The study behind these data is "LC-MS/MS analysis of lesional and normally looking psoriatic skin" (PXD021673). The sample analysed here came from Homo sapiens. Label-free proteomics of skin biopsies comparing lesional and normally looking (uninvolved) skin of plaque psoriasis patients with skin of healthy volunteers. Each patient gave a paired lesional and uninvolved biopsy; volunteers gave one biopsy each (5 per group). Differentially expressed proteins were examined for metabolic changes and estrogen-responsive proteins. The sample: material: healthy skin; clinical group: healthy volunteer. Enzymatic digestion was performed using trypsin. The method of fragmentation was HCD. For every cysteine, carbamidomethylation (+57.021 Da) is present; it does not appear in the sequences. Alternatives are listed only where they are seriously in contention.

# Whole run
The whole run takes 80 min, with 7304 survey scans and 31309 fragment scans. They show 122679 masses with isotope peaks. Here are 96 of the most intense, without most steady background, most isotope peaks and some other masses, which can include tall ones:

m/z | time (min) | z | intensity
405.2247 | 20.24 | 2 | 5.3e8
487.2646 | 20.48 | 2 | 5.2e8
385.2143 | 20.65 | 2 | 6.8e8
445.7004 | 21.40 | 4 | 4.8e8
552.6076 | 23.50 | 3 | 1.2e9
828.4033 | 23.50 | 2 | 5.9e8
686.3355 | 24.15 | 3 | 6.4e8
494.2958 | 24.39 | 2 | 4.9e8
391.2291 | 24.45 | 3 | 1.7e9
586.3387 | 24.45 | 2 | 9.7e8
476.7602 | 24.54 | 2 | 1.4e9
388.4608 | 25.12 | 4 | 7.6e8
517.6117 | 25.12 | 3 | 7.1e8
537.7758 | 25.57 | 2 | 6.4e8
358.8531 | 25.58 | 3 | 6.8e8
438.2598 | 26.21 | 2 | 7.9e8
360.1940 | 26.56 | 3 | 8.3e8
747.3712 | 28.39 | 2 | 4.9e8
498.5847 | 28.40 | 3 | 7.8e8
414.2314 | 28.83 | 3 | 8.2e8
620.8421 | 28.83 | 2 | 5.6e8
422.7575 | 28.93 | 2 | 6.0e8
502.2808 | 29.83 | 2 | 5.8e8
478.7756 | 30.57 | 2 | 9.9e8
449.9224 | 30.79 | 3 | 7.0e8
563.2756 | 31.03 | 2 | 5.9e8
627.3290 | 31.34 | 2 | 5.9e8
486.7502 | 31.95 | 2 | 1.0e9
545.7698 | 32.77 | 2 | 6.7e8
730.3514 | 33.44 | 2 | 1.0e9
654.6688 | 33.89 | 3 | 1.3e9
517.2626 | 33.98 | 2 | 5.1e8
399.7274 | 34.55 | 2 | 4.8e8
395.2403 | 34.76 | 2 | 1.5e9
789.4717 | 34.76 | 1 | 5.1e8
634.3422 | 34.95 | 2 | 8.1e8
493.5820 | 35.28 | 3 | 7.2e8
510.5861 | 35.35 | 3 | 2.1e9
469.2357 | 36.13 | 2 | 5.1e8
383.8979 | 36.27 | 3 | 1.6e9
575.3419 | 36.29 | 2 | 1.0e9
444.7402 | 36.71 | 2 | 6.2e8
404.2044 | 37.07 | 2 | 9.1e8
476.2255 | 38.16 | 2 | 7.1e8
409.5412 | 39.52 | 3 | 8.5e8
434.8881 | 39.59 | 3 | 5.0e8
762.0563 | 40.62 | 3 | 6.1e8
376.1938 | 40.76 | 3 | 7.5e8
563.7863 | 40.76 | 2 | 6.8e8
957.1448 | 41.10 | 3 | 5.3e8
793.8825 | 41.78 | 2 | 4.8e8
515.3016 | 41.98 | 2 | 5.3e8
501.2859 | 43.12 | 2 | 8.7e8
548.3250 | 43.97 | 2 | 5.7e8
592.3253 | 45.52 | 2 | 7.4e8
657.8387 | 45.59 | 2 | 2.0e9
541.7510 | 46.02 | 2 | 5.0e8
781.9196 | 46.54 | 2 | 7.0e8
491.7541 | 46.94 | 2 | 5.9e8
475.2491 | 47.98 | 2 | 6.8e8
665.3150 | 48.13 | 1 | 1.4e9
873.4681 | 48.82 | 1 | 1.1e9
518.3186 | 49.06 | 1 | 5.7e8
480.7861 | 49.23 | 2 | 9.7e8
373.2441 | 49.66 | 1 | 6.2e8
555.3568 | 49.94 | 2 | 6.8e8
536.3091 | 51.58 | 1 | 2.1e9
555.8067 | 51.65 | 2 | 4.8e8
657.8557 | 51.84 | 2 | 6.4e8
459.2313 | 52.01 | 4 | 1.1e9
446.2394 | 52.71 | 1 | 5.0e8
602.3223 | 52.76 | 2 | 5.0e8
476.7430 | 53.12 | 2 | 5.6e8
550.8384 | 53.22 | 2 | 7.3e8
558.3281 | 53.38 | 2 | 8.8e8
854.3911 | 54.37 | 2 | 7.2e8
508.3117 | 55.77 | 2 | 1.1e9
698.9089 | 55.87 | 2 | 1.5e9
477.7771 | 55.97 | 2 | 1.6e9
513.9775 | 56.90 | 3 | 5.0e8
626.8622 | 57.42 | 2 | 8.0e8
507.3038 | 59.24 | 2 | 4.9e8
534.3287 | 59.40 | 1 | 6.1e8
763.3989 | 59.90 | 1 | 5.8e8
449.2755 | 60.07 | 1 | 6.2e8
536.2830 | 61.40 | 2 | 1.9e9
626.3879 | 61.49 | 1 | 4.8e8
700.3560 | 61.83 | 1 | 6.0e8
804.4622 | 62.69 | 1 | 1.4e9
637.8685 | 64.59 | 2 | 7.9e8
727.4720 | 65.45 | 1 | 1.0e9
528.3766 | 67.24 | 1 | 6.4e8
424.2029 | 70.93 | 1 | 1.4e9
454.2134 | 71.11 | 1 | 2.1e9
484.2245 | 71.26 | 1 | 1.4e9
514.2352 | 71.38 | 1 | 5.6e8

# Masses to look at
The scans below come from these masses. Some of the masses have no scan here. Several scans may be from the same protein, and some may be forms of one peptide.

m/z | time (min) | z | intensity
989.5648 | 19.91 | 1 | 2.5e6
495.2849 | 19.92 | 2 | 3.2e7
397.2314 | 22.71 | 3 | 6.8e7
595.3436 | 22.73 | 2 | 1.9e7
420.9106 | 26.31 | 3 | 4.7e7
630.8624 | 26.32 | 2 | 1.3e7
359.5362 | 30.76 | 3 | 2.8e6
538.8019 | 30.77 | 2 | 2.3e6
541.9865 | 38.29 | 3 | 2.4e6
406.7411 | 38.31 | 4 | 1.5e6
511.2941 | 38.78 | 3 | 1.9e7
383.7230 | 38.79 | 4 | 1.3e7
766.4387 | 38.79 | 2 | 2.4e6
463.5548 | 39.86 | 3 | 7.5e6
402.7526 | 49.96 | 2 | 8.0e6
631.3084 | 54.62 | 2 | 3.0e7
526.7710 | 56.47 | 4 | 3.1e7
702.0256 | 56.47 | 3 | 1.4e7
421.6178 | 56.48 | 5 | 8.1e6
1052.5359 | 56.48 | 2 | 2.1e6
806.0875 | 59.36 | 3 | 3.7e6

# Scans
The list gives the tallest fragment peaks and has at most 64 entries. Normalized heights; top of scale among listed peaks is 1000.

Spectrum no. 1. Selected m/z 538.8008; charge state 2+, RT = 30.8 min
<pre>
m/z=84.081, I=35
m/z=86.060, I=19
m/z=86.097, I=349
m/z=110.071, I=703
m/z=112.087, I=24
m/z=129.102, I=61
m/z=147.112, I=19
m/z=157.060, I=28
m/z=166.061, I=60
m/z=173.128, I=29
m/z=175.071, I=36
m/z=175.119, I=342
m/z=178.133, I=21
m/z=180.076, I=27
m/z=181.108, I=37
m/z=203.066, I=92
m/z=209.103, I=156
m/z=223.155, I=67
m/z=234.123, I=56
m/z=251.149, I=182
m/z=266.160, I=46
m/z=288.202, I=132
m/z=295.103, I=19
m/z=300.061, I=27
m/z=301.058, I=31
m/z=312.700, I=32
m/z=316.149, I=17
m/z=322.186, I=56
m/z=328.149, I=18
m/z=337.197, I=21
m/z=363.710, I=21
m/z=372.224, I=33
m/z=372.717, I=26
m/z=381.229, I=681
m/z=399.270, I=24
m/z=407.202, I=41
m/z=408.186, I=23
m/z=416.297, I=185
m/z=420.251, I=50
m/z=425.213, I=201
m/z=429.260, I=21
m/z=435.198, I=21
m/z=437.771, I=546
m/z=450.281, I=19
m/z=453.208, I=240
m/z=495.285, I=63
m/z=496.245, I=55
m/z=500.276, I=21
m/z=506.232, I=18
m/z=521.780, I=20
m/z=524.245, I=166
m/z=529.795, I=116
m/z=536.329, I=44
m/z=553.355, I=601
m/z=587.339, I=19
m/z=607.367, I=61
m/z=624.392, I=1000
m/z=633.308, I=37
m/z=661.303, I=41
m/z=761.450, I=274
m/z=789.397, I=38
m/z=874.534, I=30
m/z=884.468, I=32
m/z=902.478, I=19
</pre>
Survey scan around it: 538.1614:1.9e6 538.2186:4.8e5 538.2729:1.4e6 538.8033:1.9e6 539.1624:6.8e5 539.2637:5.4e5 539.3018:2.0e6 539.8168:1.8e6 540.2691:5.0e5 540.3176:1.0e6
Explained peaks: 84.081 [K-NH3 immonium], 86.097 [L/I immonium], 110.071 [H immonium], 112.087 [R-NH3 immonium], 175.071 [a2], 175.119 [y1], 181.108 [int. HA-CO], 203.066 [b2], 209.103 [int. HA], 223.155 [int. LH-CO], 251.149 [int. LH], 266.160 [int. HK], 288.202 [y2], 312.700 [y5^2], 316.149 [b3], 322.186 [int. LHA], 337.197 [int. AHK], 372.717 [y6-NH3^2], 381.229 [y6^2], 399.270 [y3-NH3], 416.297 [y3], 425.213 [a4], 429.260 [y7-NH3^2], 435.198 [b4-H2O], 437.771 [y7^2], 450.281 [int. AHKL], 453.208 [b4], 495.285 [y8^2], 506.232 [b5-H2O], 524.245 [b5], 529.795 [precursor-H2O^2], 536.329 [y4-NH3], 553.355 [y4], 607.367 [y5-NH3], 624.392 [y5], 633.308 [a6], 661.303 [b6], 761.450 [y6], 789.397 [b7], 874.534 [y7], 884.468 [b8-H2O], 902.478 [b8]
Interpretation: SDLHAHKLR 0.99

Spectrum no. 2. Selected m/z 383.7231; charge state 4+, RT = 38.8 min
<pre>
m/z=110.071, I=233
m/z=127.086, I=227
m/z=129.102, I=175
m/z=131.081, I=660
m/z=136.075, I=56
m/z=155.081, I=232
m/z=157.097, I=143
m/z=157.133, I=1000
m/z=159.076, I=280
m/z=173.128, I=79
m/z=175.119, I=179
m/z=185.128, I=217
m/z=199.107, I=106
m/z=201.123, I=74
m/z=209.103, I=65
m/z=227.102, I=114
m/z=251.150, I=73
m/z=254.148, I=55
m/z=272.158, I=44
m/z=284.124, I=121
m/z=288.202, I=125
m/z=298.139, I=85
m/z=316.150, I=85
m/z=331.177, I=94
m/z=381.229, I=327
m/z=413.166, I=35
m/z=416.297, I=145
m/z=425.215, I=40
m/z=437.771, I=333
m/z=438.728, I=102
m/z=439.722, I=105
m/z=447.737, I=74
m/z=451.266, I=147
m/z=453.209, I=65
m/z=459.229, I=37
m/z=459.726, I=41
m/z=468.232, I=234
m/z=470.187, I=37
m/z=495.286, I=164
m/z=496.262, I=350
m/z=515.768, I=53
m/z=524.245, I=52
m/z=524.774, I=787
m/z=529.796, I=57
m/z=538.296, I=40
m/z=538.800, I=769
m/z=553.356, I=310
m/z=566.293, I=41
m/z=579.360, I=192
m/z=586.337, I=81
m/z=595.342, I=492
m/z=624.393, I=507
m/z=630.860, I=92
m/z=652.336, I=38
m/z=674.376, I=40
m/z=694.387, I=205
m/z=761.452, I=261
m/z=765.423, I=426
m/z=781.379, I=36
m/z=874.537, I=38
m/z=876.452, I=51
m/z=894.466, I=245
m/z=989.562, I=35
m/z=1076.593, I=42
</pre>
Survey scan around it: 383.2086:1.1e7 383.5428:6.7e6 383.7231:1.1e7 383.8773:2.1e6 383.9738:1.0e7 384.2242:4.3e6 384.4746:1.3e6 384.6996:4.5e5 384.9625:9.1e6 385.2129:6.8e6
Compared with scan 1, this peptide measures about 455.28 Da heavier. Recurring here: scan 1's y3, y4, y5, y6, y6^2, y7, y7^2 and y8^2.
Explained peaks: 110.071 [H immonium], 131.081 [int. SA-CO], 157.133 [a2], 159.076 [int. SA], 173.128 [int. LS-CO], 175.119 [y1], 185.128 [b2], 201.123 [int. LS], 209.103 [int. HA], 251.150 [int. LH], 254.148 [b3-H2O], 272.158 [b3], 288.202 [y2], 298.139 [int. LSD-H2O], 316.150 [int. LSD], 381.229 [y6^2], 416.297 [y3], 437.771 [y7^2], 453.209 [int. SDLH], 495.286 [y8^2], 529.796 [y9-H2O^2], 538.800 [y9^2], 553.356 [y4], 586.337 [y10-H2O^2], 595.342 [y10^2], 624.393 [y5], 630.860 [y11^2], 674.376 [y12^2], 761.452 [y6], 874.537 [y7], 989.562 [y8], 1076.593 [y9]
Interpretation: ALSALSDLHAHKLR 0.99

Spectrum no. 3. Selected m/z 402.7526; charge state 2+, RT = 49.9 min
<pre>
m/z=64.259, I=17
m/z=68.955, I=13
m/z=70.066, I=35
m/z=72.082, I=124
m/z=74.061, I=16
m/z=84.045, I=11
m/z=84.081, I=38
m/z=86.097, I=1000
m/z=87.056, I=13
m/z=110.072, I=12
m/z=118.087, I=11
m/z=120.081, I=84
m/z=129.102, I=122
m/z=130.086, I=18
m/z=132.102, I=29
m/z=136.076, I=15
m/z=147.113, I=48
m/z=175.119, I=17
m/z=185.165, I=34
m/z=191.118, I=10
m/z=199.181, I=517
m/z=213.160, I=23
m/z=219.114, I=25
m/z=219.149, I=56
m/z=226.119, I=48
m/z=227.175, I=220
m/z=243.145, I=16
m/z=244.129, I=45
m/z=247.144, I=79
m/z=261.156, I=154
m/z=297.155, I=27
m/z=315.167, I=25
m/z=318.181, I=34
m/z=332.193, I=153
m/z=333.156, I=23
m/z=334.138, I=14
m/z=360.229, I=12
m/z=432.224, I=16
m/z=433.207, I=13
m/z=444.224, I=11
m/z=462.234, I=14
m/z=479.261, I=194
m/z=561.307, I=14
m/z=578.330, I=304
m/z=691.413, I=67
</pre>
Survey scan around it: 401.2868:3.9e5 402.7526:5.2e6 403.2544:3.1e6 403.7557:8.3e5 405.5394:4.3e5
Explained peaks: 72.082 [V immonium], 84.081 [K-NH3 immonium], 86.097 [L/I immonium], 87.056 [N immonium], 120.081 [F immonium], 129.102 [y1-H2O], 130.086 [y1-NH3], 147.113 [y1], 185.165 [int. LV-CO], 191.118 [int. FA-CO], 199.181 [a2], 213.160 [int. LV], 219.114 [int. FA], 219.149 [int. VF-CO], 227.175 [b2], 243.145 [y2-H2O], 244.129 [y2-NH3], 247.144 [int. VF], 261.156 [y2], 315.167 [y3-NH3], 318.181 [int. VFA], 332.193 [y3], 333.156 [int. FAN], 360.229 [int. LVF], 432.224 [int. VFAN], 462.234 [y4-NH3], 479.261 [y4], 561.307 [y5-NH3], 578.330 [y5], 691.413 [y6]
Interpretation: LLVFANK 0.70; or LIVFANK 0.25

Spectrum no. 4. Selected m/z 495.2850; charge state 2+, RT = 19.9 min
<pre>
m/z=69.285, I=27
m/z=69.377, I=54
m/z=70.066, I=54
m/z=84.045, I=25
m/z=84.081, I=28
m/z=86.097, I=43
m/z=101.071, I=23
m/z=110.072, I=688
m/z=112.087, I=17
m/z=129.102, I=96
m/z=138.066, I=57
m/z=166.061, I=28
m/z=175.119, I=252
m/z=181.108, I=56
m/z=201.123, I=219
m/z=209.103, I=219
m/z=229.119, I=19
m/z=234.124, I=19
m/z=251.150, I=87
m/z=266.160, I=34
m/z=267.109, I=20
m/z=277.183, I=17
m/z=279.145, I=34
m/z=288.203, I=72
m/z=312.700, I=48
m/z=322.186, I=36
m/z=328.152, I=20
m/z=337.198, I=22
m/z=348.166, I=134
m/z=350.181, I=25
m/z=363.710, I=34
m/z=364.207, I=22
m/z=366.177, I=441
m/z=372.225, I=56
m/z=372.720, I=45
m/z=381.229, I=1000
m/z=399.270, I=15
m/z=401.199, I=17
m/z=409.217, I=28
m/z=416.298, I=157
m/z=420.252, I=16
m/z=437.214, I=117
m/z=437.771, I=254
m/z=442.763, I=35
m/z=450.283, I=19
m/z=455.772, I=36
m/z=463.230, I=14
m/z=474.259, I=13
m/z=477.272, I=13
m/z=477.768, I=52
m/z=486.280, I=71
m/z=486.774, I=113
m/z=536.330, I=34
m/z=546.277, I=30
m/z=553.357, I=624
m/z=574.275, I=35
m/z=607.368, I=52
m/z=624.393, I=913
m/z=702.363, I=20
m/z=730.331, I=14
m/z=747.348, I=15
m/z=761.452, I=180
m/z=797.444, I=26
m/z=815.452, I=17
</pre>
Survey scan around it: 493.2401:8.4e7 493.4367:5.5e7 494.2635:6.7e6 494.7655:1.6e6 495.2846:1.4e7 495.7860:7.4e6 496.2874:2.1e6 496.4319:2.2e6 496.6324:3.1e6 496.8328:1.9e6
Relative to scan 1, the neutral mass is about 87.03 Da lighter. Recurring here: that scan's y2, y3, y4, y5, y5^2, y6, y6^2 and y7^2. Moved by the same mass: scan 1's b3 to 229.119 (b2 here), b4 to 366.177 (b3 here), b5 to 437.214 (b4 here), b6 to 574.275 (b5 here), b7 to 702.363 (b6 here).
Explained peaks: 84.081 [K-NH3 immonium], 86.097 [L/I immonium], 110.072 [H immonium], 112.087 [R-NH3 immonium], 175.119 [y1], 181.108 [int. HA-CO], 201.123 [a2], 209.103 [int. HA], 229.119 [b2], 251.150 [int. LH], 266.160 [int. HK], 277.183 [y4^2], 288.203 [y2], 312.700 [y5^2], 322.186 [int. LHA], 337.198 [int. AHK], 348.166 [b3-H2O], 366.177 [b3], 372.720 [y6-NH3^2], 381.229 [y6^2], 399.270 [y3-NH3], 409.217 [a4], 416.298 [y3], 437.214 [b4], 437.771 [y7^2], 450.283 [int. AHKL], 474.259 [int. HAHK], 486.280 [precursor-H2O^2], 486.774 [precursor-NH3^2], 536.330 [y4-NH3], 546.277 [a5], 553.357 [y4], 574.275 [b5], 607.368 [y5-NH3], 624.393 [y5], 702.363 [b6], 761.452 [y6], 797.444 [b7-H2O], 815.452 [b7]
Interpretation: DLHAHKLR 0.99

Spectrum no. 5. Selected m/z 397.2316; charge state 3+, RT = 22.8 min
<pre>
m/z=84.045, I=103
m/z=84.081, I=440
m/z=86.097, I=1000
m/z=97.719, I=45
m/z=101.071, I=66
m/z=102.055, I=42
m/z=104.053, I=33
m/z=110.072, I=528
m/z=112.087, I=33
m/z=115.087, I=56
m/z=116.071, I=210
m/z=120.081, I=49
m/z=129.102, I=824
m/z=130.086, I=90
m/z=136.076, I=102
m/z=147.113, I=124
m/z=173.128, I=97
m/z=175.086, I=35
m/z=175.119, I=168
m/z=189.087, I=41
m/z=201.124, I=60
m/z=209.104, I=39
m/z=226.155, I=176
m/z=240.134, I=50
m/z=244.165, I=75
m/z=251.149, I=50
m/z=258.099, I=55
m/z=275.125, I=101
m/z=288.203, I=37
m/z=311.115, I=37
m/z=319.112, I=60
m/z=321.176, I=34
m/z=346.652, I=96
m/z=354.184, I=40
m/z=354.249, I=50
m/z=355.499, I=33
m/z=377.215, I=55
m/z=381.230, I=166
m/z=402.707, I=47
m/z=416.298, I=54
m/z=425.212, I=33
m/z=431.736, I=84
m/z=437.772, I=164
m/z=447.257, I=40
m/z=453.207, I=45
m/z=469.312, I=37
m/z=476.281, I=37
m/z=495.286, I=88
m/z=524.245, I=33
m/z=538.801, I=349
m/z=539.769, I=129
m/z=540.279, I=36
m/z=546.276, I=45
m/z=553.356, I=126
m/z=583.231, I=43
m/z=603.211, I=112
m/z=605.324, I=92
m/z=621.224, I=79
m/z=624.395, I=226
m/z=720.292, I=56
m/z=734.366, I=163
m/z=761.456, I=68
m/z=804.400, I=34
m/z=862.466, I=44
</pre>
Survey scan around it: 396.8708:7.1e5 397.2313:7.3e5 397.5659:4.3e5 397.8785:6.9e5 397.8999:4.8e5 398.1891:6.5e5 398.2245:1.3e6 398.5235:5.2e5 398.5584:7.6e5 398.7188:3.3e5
Compared with scan 1, the neutral mass is about 113.09 Da heavier. Recurring here: scan 1's y2, y3, y4, y5, y6, y6^2, y7^2 and y8^2.
Explained peaks: 84.081 [K-NH3 immonium], 86.097 [L/I immonium], 110.072 [H immonium], 112.087 [R-NH3 immonium], 173.128 [a2], 175.119 [y1], 201.124 [b2], 209.104 [int. HA], 251.149 [int. LH], 288.203 [y2], 381.230 [y6^2], 416.298 [y3], 437.772 [y7^2], 453.207 [int. SDLH], 495.286 [y8^2], 538.801 [y9^2], 553.356 [y4], 624.395 [y5], 761.456 [y6]
Interpretation: LSDLHAHKLR 0.99

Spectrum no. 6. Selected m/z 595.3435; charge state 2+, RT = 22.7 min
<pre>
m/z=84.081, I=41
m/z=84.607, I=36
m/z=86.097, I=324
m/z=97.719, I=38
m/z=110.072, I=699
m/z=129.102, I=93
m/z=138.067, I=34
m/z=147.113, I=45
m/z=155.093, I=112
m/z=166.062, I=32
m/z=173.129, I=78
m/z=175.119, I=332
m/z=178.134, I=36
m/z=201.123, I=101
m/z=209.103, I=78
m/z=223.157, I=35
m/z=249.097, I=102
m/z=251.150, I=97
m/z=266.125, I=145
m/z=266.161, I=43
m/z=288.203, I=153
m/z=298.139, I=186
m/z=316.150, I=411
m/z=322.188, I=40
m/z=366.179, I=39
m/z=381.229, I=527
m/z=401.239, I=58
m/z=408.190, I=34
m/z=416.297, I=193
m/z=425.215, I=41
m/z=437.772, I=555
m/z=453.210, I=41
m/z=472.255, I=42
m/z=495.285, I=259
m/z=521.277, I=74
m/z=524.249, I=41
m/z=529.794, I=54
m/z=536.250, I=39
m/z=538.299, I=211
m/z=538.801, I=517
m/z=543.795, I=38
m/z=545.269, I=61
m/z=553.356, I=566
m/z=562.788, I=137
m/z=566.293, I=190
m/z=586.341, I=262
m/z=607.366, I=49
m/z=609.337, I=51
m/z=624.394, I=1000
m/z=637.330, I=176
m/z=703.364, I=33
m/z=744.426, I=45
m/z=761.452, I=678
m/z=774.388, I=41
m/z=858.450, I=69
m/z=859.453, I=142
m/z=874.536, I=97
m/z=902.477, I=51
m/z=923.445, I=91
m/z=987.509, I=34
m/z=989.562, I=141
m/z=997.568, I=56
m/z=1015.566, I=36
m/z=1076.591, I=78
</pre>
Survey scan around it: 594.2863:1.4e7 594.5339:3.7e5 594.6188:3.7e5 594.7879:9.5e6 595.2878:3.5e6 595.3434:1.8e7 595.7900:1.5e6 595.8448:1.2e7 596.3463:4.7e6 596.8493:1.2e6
Same neutral mass as scan 5, in a different charge state and at about the same time. Recurring here: that scan's y3, y4, y5, y6, y6^2, y7^2, y8^2 and y9^2.
Explained peaks: 84.081 [K-NH3 immonium], 86.097 [L/I immonium], 110.072 [H immonium], 173.129 [a2], 175.119 [y1], 201.123 [b2], 209.103 [int. HA], 223.157 [int. LH-CO], 251.150 [int. LH], 266.161 [int. HK], 288.203 [y2], 298.139 [b3-H2O], 316.150 [b3], 322.188 [int. LHA], 366.179 [int. DLH], 381.229 [y6^2], 416.297 [y3], 437.772 [y7^2], 453.210 [int. SDLH], 495.285 [y8^2], 529.794 [y9-H2O^2], 538.299 [a5], 538.801 [y9^2], 553.356 [y4], 566.293 [b5], 586.341 [precursor-H2O^2], 607.366 [y5-NH3], 609.337 [a6], 624.394 [y5], 637.330 [b6], 744.426 [y6-NH3], 761.452 [y6], 774.388 [b7], 874.536 [y7], 902.477 [b8], 989.562 [y8], 1015.566 [b9], 1076.591 [y9]
Interpretation: LSDLHAHKLR 0.99

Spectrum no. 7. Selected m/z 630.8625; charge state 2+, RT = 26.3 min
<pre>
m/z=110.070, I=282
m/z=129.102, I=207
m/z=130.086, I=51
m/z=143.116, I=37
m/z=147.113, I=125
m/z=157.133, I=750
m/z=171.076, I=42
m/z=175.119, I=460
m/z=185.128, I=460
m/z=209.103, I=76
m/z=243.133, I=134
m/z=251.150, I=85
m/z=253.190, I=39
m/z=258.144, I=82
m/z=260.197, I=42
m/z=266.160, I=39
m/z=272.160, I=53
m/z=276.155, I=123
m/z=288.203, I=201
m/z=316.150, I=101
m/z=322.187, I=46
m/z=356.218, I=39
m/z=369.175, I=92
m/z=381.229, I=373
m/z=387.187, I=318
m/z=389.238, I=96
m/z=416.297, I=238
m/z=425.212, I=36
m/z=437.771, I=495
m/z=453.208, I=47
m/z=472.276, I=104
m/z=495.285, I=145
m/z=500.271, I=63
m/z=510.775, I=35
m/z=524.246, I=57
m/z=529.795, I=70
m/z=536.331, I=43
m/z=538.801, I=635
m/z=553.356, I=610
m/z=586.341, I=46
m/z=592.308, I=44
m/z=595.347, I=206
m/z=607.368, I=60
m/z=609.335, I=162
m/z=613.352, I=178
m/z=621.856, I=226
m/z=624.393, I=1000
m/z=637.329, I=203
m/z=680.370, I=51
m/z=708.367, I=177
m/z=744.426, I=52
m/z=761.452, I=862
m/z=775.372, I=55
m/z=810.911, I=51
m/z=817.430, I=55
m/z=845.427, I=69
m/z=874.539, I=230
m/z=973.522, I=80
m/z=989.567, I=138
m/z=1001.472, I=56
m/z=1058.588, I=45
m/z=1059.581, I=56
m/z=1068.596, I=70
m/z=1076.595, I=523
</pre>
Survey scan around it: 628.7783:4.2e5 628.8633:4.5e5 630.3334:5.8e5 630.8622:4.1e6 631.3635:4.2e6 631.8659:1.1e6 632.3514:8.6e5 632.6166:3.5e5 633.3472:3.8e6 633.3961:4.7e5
Against scan 5, this peptide measures about 71.04 Da heavier. Recurring here: that scan's y3, y4, y5, y6, y6^2, y7^2, y8^2 and y9^2. Shifted by that mass: scan 5's b2 to 272.160 (b3 here).
Explained peaks: 110.070 [H immonium], 157.133 [a2], 175.119 [y1], 185.128 [b2], 209.103 [int. HA], 251.150 [int. LH], 266.160 [int. HK], 272.160 [b3], 288.203 [y2], 316.150 [int. LSD], 322.187 [int. LHA], 369.175 [b4-H2O], 381.229 [y6^2], 387.187 [b4], 416.297 [y3], 437.771 [y7^2], 453.208 [int. SDLH], 472.276 [a5], 495.285 [y8^2], 500.271 [b5], 529.795 [y9-H2O^2], 536.331 [y4-NH3], 538.801 [y9^2], 553.356 [y4], 586.341 [y10-H2O^2], 595.347 [y10^2], 607.368 [y5-NH3], 609.335 [a6], 621.856 [precursor-H2O^2], 624.393 [y5], 637.329 [b6], 680.370 [a7], 708.367 [b7], 744.426 [y6-NH3], 761.452 [y6], 817.430 [a8], 845.427 [b8], 874.539 [y7], 973.522 [b9], 989.567 [y8], 1058.588 [y9-H2O], 1068.596 [b10-H2O], 1076.595 [y9]
Interpretation: ALSDLHAHKLR 0.99

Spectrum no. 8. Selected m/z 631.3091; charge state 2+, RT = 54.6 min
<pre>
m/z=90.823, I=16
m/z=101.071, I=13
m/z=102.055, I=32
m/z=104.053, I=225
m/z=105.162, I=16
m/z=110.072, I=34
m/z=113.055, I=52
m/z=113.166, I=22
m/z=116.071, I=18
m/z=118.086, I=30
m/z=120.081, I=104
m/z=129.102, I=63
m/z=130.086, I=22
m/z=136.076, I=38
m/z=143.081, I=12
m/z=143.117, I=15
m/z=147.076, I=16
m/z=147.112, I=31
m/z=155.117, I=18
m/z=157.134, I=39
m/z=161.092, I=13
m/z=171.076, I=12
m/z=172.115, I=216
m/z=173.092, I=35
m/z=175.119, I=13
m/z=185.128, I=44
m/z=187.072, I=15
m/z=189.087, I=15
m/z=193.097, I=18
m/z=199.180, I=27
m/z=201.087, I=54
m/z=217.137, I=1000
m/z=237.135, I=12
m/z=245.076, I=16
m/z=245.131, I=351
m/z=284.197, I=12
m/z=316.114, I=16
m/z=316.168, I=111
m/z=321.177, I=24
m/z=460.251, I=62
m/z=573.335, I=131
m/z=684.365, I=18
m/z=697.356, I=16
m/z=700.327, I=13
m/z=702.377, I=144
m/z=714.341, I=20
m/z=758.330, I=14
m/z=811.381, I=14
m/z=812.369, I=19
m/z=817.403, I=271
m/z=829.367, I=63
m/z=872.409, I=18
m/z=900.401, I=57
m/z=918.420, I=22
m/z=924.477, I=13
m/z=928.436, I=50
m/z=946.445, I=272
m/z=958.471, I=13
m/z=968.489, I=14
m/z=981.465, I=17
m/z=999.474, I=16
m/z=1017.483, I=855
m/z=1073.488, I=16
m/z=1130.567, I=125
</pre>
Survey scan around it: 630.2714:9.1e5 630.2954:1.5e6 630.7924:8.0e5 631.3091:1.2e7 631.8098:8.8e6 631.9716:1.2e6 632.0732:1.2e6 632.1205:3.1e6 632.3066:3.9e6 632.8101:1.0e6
Explained peaks: 102.055 [E immonium], 104.053 [M immonium], 118.086 [y1], 157.134 [int. LA-CO], 173.092 [int. AE-CO], 185.128 [int. LA], 187.072 [int. DA], 201.087 [int. AE], 217.137 [a2], 245.076 [int. ED], 245.131 [b2], 316.114 [int. AED], 316.168 [b3], 460.251 [y4], 573.335 [y5], 684.365 [y6-H2O], 702.377 [y6], 817.403 [y7], 928.436 [y8-H2O], 946.445 [y8], 958.471 [b8], 999.474 [y9-H2O], 1017.483 [y9], 1073.488 [b9], 1130.567 [y10]
Interpretation: MLAEDELRDAV 0.99

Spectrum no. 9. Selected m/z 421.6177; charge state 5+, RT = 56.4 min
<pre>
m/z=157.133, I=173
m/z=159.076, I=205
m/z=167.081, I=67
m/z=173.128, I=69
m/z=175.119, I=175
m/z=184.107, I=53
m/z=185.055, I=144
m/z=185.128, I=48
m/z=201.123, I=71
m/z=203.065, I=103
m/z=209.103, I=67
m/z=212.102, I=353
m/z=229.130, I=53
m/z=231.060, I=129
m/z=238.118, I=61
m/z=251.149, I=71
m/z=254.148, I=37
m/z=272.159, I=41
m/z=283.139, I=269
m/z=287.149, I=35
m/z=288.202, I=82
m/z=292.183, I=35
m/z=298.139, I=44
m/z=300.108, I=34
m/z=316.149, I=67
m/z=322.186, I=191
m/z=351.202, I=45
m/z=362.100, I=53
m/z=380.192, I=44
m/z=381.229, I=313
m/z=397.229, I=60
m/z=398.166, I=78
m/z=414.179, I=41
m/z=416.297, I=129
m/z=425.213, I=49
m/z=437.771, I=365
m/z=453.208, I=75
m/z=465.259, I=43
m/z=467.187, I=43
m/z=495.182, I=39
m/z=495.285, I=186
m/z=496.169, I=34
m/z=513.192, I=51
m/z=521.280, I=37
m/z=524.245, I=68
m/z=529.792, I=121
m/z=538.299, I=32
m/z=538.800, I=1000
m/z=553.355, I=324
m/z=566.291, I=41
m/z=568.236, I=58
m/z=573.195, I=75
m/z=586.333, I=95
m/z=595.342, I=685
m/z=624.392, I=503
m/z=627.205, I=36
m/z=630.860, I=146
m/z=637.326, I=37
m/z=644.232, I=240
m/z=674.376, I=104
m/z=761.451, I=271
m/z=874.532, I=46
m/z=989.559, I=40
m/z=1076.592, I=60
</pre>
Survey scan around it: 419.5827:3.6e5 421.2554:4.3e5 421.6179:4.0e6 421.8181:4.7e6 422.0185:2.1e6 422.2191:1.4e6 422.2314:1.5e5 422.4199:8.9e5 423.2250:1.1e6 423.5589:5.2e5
Against scan 2, this peptide measures about 572.19 Da heavier. Shared peaks include that scan's y7^2, y8, y8^2, y9, y9^2, y10^2, y11^2 and y12^2.
Explained peaks: 157.133 [int. AL-CO], 159.076 [int. SA], 173.128 [int. LS-CO], 175.119 [y1], 184.107 [int. PN-CO], 185.128 [int. AL], 201.123 [int. LS], 203.065 [a2], 209.103 [int. HA], 212.102 [int. PN], 231.060 [b2], 251.149 [int. LH], 254.148 [int. ALS-H2O], 272.159 [int. ALS], 283.139 [int. PNA], 288.202 [y2], 292.183 [y7^3], 298.139 [int. LSD-H2O], 316.149 [int. LSD], 322.186 [int. LHA], 362.100 [b3], 381.229 [y6^2], 397.229 [y10^3], 414.179 [int. MPNA], 416.297 [y3], 437.771 [y7^2], 453.208 [int. SDLH], 495.285 [y8^2], 529.792 [y9-H2O^2], 538.800 [y9^2], 553.355 [y4], 573.195 [b5], 586.333 [y10-H2O^2], 595.342 [y10^2], 624.392 [y5], 627.205 [b6-NH3], 630.860 [y11^2], 644.232 [b6], 674.376 [y12^2], 761.451 [y6], 874.532 [y7], 989.559 [y8], 1076.592 [y9]
Interpretation: DDMPNALSALSDLHAHKLR 0.99

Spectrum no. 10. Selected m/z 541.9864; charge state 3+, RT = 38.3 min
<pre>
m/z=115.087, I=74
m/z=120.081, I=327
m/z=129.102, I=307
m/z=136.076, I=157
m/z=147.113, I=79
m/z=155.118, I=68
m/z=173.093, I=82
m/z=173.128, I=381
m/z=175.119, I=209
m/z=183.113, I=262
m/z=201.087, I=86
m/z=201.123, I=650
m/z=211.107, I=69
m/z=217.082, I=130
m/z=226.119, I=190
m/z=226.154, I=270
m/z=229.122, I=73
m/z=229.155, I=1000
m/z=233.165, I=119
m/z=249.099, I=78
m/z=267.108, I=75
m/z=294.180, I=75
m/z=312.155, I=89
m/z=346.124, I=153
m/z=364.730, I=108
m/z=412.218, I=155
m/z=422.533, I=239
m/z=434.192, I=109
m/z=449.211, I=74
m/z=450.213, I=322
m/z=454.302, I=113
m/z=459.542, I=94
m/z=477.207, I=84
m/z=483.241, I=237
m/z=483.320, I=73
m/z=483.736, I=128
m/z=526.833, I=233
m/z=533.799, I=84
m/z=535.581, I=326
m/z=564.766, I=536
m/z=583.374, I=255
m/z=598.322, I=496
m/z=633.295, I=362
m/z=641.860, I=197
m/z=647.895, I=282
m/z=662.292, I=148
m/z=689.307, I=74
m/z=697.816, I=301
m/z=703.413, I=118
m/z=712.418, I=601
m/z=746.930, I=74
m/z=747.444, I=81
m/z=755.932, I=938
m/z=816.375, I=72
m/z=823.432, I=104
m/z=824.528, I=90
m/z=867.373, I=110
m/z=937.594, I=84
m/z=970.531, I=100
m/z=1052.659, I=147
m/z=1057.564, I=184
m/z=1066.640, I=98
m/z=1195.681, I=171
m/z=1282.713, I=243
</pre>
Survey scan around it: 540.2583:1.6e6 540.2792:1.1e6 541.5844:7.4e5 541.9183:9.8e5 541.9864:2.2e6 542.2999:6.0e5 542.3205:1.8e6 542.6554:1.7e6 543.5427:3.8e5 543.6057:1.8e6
Explained peaks: 173.128 [a2], 183.113 [b2-H2O], 201.123 [b2], 229.155 [y2], 312.155 [b3-H2O], 346.124 [int. SEE], 454.302 [y4], 483.320 [y9^2], 526.833 [y10^2], 583.374 [y11^2], 647.895 [y12^2], 703.413 [y13-H2O^2], 712.418 [y13^2], 746.930 [b14^2], 755.932 [y14^2], 1052.659 [y10]
Interpretation: LSEELSGGRLKPKPI 0.99

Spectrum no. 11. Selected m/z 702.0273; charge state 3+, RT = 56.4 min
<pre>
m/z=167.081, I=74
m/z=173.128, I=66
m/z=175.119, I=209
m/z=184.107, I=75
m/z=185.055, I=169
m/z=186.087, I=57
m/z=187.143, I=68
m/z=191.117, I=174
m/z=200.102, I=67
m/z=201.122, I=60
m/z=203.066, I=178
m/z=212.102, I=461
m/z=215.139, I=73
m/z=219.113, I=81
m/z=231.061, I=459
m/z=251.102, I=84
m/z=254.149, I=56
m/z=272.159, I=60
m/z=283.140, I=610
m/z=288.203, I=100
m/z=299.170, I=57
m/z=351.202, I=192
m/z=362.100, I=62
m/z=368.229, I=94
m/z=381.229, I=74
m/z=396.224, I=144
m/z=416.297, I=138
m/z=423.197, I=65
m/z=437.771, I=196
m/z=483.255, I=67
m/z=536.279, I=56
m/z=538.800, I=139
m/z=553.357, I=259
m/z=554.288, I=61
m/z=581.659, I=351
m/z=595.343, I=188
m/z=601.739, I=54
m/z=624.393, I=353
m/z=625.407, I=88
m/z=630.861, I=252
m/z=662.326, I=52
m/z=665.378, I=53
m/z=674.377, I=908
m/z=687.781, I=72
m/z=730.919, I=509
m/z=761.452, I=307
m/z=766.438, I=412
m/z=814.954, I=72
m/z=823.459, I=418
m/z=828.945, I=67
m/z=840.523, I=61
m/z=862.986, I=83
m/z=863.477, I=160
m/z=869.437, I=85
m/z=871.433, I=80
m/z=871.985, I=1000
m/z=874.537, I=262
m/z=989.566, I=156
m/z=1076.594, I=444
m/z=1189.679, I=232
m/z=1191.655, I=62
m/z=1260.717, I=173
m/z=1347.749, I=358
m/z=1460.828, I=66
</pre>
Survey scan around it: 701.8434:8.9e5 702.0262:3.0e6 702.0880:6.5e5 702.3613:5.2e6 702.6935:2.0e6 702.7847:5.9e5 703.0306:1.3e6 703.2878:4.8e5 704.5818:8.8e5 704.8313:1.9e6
Same neutral mass as scan 9, in a different charge state and at about the same time. Shared peaks include scan 9's y7, y7^2, y8, y9, y9^2, y10^2, y11^2 and y12^2.
Explained peaks: 173.128 [int. LS-CO], 175.119 [y1], 184.107 [int. PN-CO], 186.087 [int. NA], 201.122 [int. LS], 203.066 [a2], 212.102 [int. PN], 231.061 [b2], 254.149 [int. ALS-H2O], 272.159 [int. ALS], 283.140 [int. PNA], 288.203 [y2], 299.170 [int. NAL], 362.100 [b3], 381.229 [y6^2], 396.224 [int. PNAL], 416.297 [y3], 437.771 [y7^2], 483.255 [int. PNALS], 538.800 [y9^2], 553.357 [y4], 581.659 [y16^3], 595.343 [y10^2], 624.393 [y5], 630.861 [y11^2], 665.378 [y12-H2O^2], 674.377 [y12^2], 730.919 [y13^2], 761.452 [y6], 766.438 [y14^2], 823.459 [y15^2], 862.986 [y16-H2O^2], 863.477 [y16-NH3^2], 871.985 [y16^2], 874.537 [y7], 989.566 [y8], 1076.594 [y9], 1189.679 [y10], 1260.717 [y11], 1347.749 [y12], 1460.828 [y13]
Interpretation: DDMPNALSALSDLHAHKLR 0.99

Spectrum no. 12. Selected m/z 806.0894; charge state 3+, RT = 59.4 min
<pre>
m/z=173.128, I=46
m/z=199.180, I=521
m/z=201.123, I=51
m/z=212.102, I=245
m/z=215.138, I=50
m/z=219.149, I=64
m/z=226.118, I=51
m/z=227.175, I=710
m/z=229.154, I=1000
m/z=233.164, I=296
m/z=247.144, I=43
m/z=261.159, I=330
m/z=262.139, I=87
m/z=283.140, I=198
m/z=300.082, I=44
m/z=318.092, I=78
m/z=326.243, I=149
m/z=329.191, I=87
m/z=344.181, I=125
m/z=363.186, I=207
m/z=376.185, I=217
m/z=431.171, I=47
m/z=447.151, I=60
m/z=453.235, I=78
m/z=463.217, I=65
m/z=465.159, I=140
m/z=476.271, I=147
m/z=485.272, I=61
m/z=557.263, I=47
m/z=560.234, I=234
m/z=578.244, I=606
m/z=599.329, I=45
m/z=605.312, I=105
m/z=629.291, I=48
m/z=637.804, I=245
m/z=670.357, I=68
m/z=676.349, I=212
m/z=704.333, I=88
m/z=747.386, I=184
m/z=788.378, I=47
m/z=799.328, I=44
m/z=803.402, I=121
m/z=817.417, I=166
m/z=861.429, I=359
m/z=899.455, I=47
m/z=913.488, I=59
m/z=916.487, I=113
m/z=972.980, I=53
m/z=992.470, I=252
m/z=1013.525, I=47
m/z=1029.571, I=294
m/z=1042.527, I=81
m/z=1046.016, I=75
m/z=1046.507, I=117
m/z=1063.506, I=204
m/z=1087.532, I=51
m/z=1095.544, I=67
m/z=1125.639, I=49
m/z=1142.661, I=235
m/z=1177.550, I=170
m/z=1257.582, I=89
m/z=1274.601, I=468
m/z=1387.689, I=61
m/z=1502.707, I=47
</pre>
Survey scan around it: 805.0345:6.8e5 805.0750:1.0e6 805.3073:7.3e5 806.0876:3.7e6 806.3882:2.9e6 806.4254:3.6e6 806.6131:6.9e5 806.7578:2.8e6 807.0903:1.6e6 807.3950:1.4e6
Explained peaks: 199.180 [a2], 212.102 [int. PN], 215.138 [int. IT], 219.149 [int. VF-CO], 227.175 [b2], 247.144 [int. VF], 262.139 [y2], 283.140 [int. PNA], 326.243 [b3], 344.181 [int. EIT], 363.186 [y3], 431.171 [int. NAMN], 476.271 [y4], 485.272 [int. KQDL], 605.312 [y5], 629.291 [y12-NH3^2], 637.804 [y12^2], 676.349 [y6], 747.386 [y7], 861.429 [y8], 992.470 [y9], 1029.571 [b9], 1046.016 [y19^2], 1063.506 [y10], 1095.544 [y20^2], 1142.661 [b10], 1177.550 [y11], 1257.582 [y12-NH3], 1274.601 [y12], 1387.689 [y13], 1502.707 [y14]
Interpretation: LLVFANKQDLPNAMNAAEITDK 0.99

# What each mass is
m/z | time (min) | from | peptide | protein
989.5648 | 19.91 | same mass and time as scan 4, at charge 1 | DLHAHKLR | HBA1 (or a close relative)
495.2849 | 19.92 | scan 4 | DLHAHKLR | HBA1 (or a close relative)
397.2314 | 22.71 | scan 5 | LSDLHAHKLR | HBA1 (or a close relative)
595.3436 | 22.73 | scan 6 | LSDLHAHKLR | HBA1 (or a close relative)
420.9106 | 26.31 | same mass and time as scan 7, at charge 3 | ALSDLHAHKLR | HBA1 (or a close relative)
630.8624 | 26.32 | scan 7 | ALSDLHAHKLR | HBA1 (or a close relative)
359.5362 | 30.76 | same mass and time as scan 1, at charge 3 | SDLHAHKLR | HBA1 (or a close relative)
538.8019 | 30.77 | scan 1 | SDLHAHKLR | HBA1 (or a close relative)
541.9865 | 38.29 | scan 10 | LSEELSGGRLKPKPI | ACTR3
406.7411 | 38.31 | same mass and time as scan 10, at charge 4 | LSEELSGGRLKPKPI | ACTR3
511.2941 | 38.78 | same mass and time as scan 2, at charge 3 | ALSALSDLHAHKLR | HBA1 (or a close relative)
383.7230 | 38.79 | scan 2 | ALSALSDLHAHKLR | HBA1 (or a close relative)
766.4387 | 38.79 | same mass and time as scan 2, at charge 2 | ALSALSDLHAHKLR | HBA1 (or a close relative)
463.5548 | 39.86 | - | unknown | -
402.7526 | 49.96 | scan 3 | LLVFANK (I or L uncertain) | ARF1 (or a close relative)
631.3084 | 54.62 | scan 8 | MLAEDELRDAV | ARF1 (or a close relative)
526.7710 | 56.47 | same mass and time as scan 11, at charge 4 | DDMPNALSALSDLHAHKLR | HBA1 (or a close relative)
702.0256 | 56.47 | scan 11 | DDMPNALSALSDLHAHKLR | HBA1 (or a close relative)
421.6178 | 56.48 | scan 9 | DDMPNALSALSDLHAHKLR | HBA1 (or a close relative)
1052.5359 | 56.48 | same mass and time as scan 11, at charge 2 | DDMPNALSALSDLHAHKLR | HBA1 (or a close relative)
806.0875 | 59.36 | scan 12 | LLVFANKQDLPNAMNAAEITDK | ARF1 (or a close relative)

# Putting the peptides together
- Scans 1, 2, 4, 5, 6, 7, 9 and 11: 6 peptides of Hemoglobin subunit alpha (HBA1, P69905). These scans cover residues 75-93 of its 142 residues.
- Scans 3, 8 and 12: 3 peptides of ADP-ribosylation factor 1 (ARF1, P84077). These scans cover residues 110-142 of its 181 residues. Each could also come from a close relative.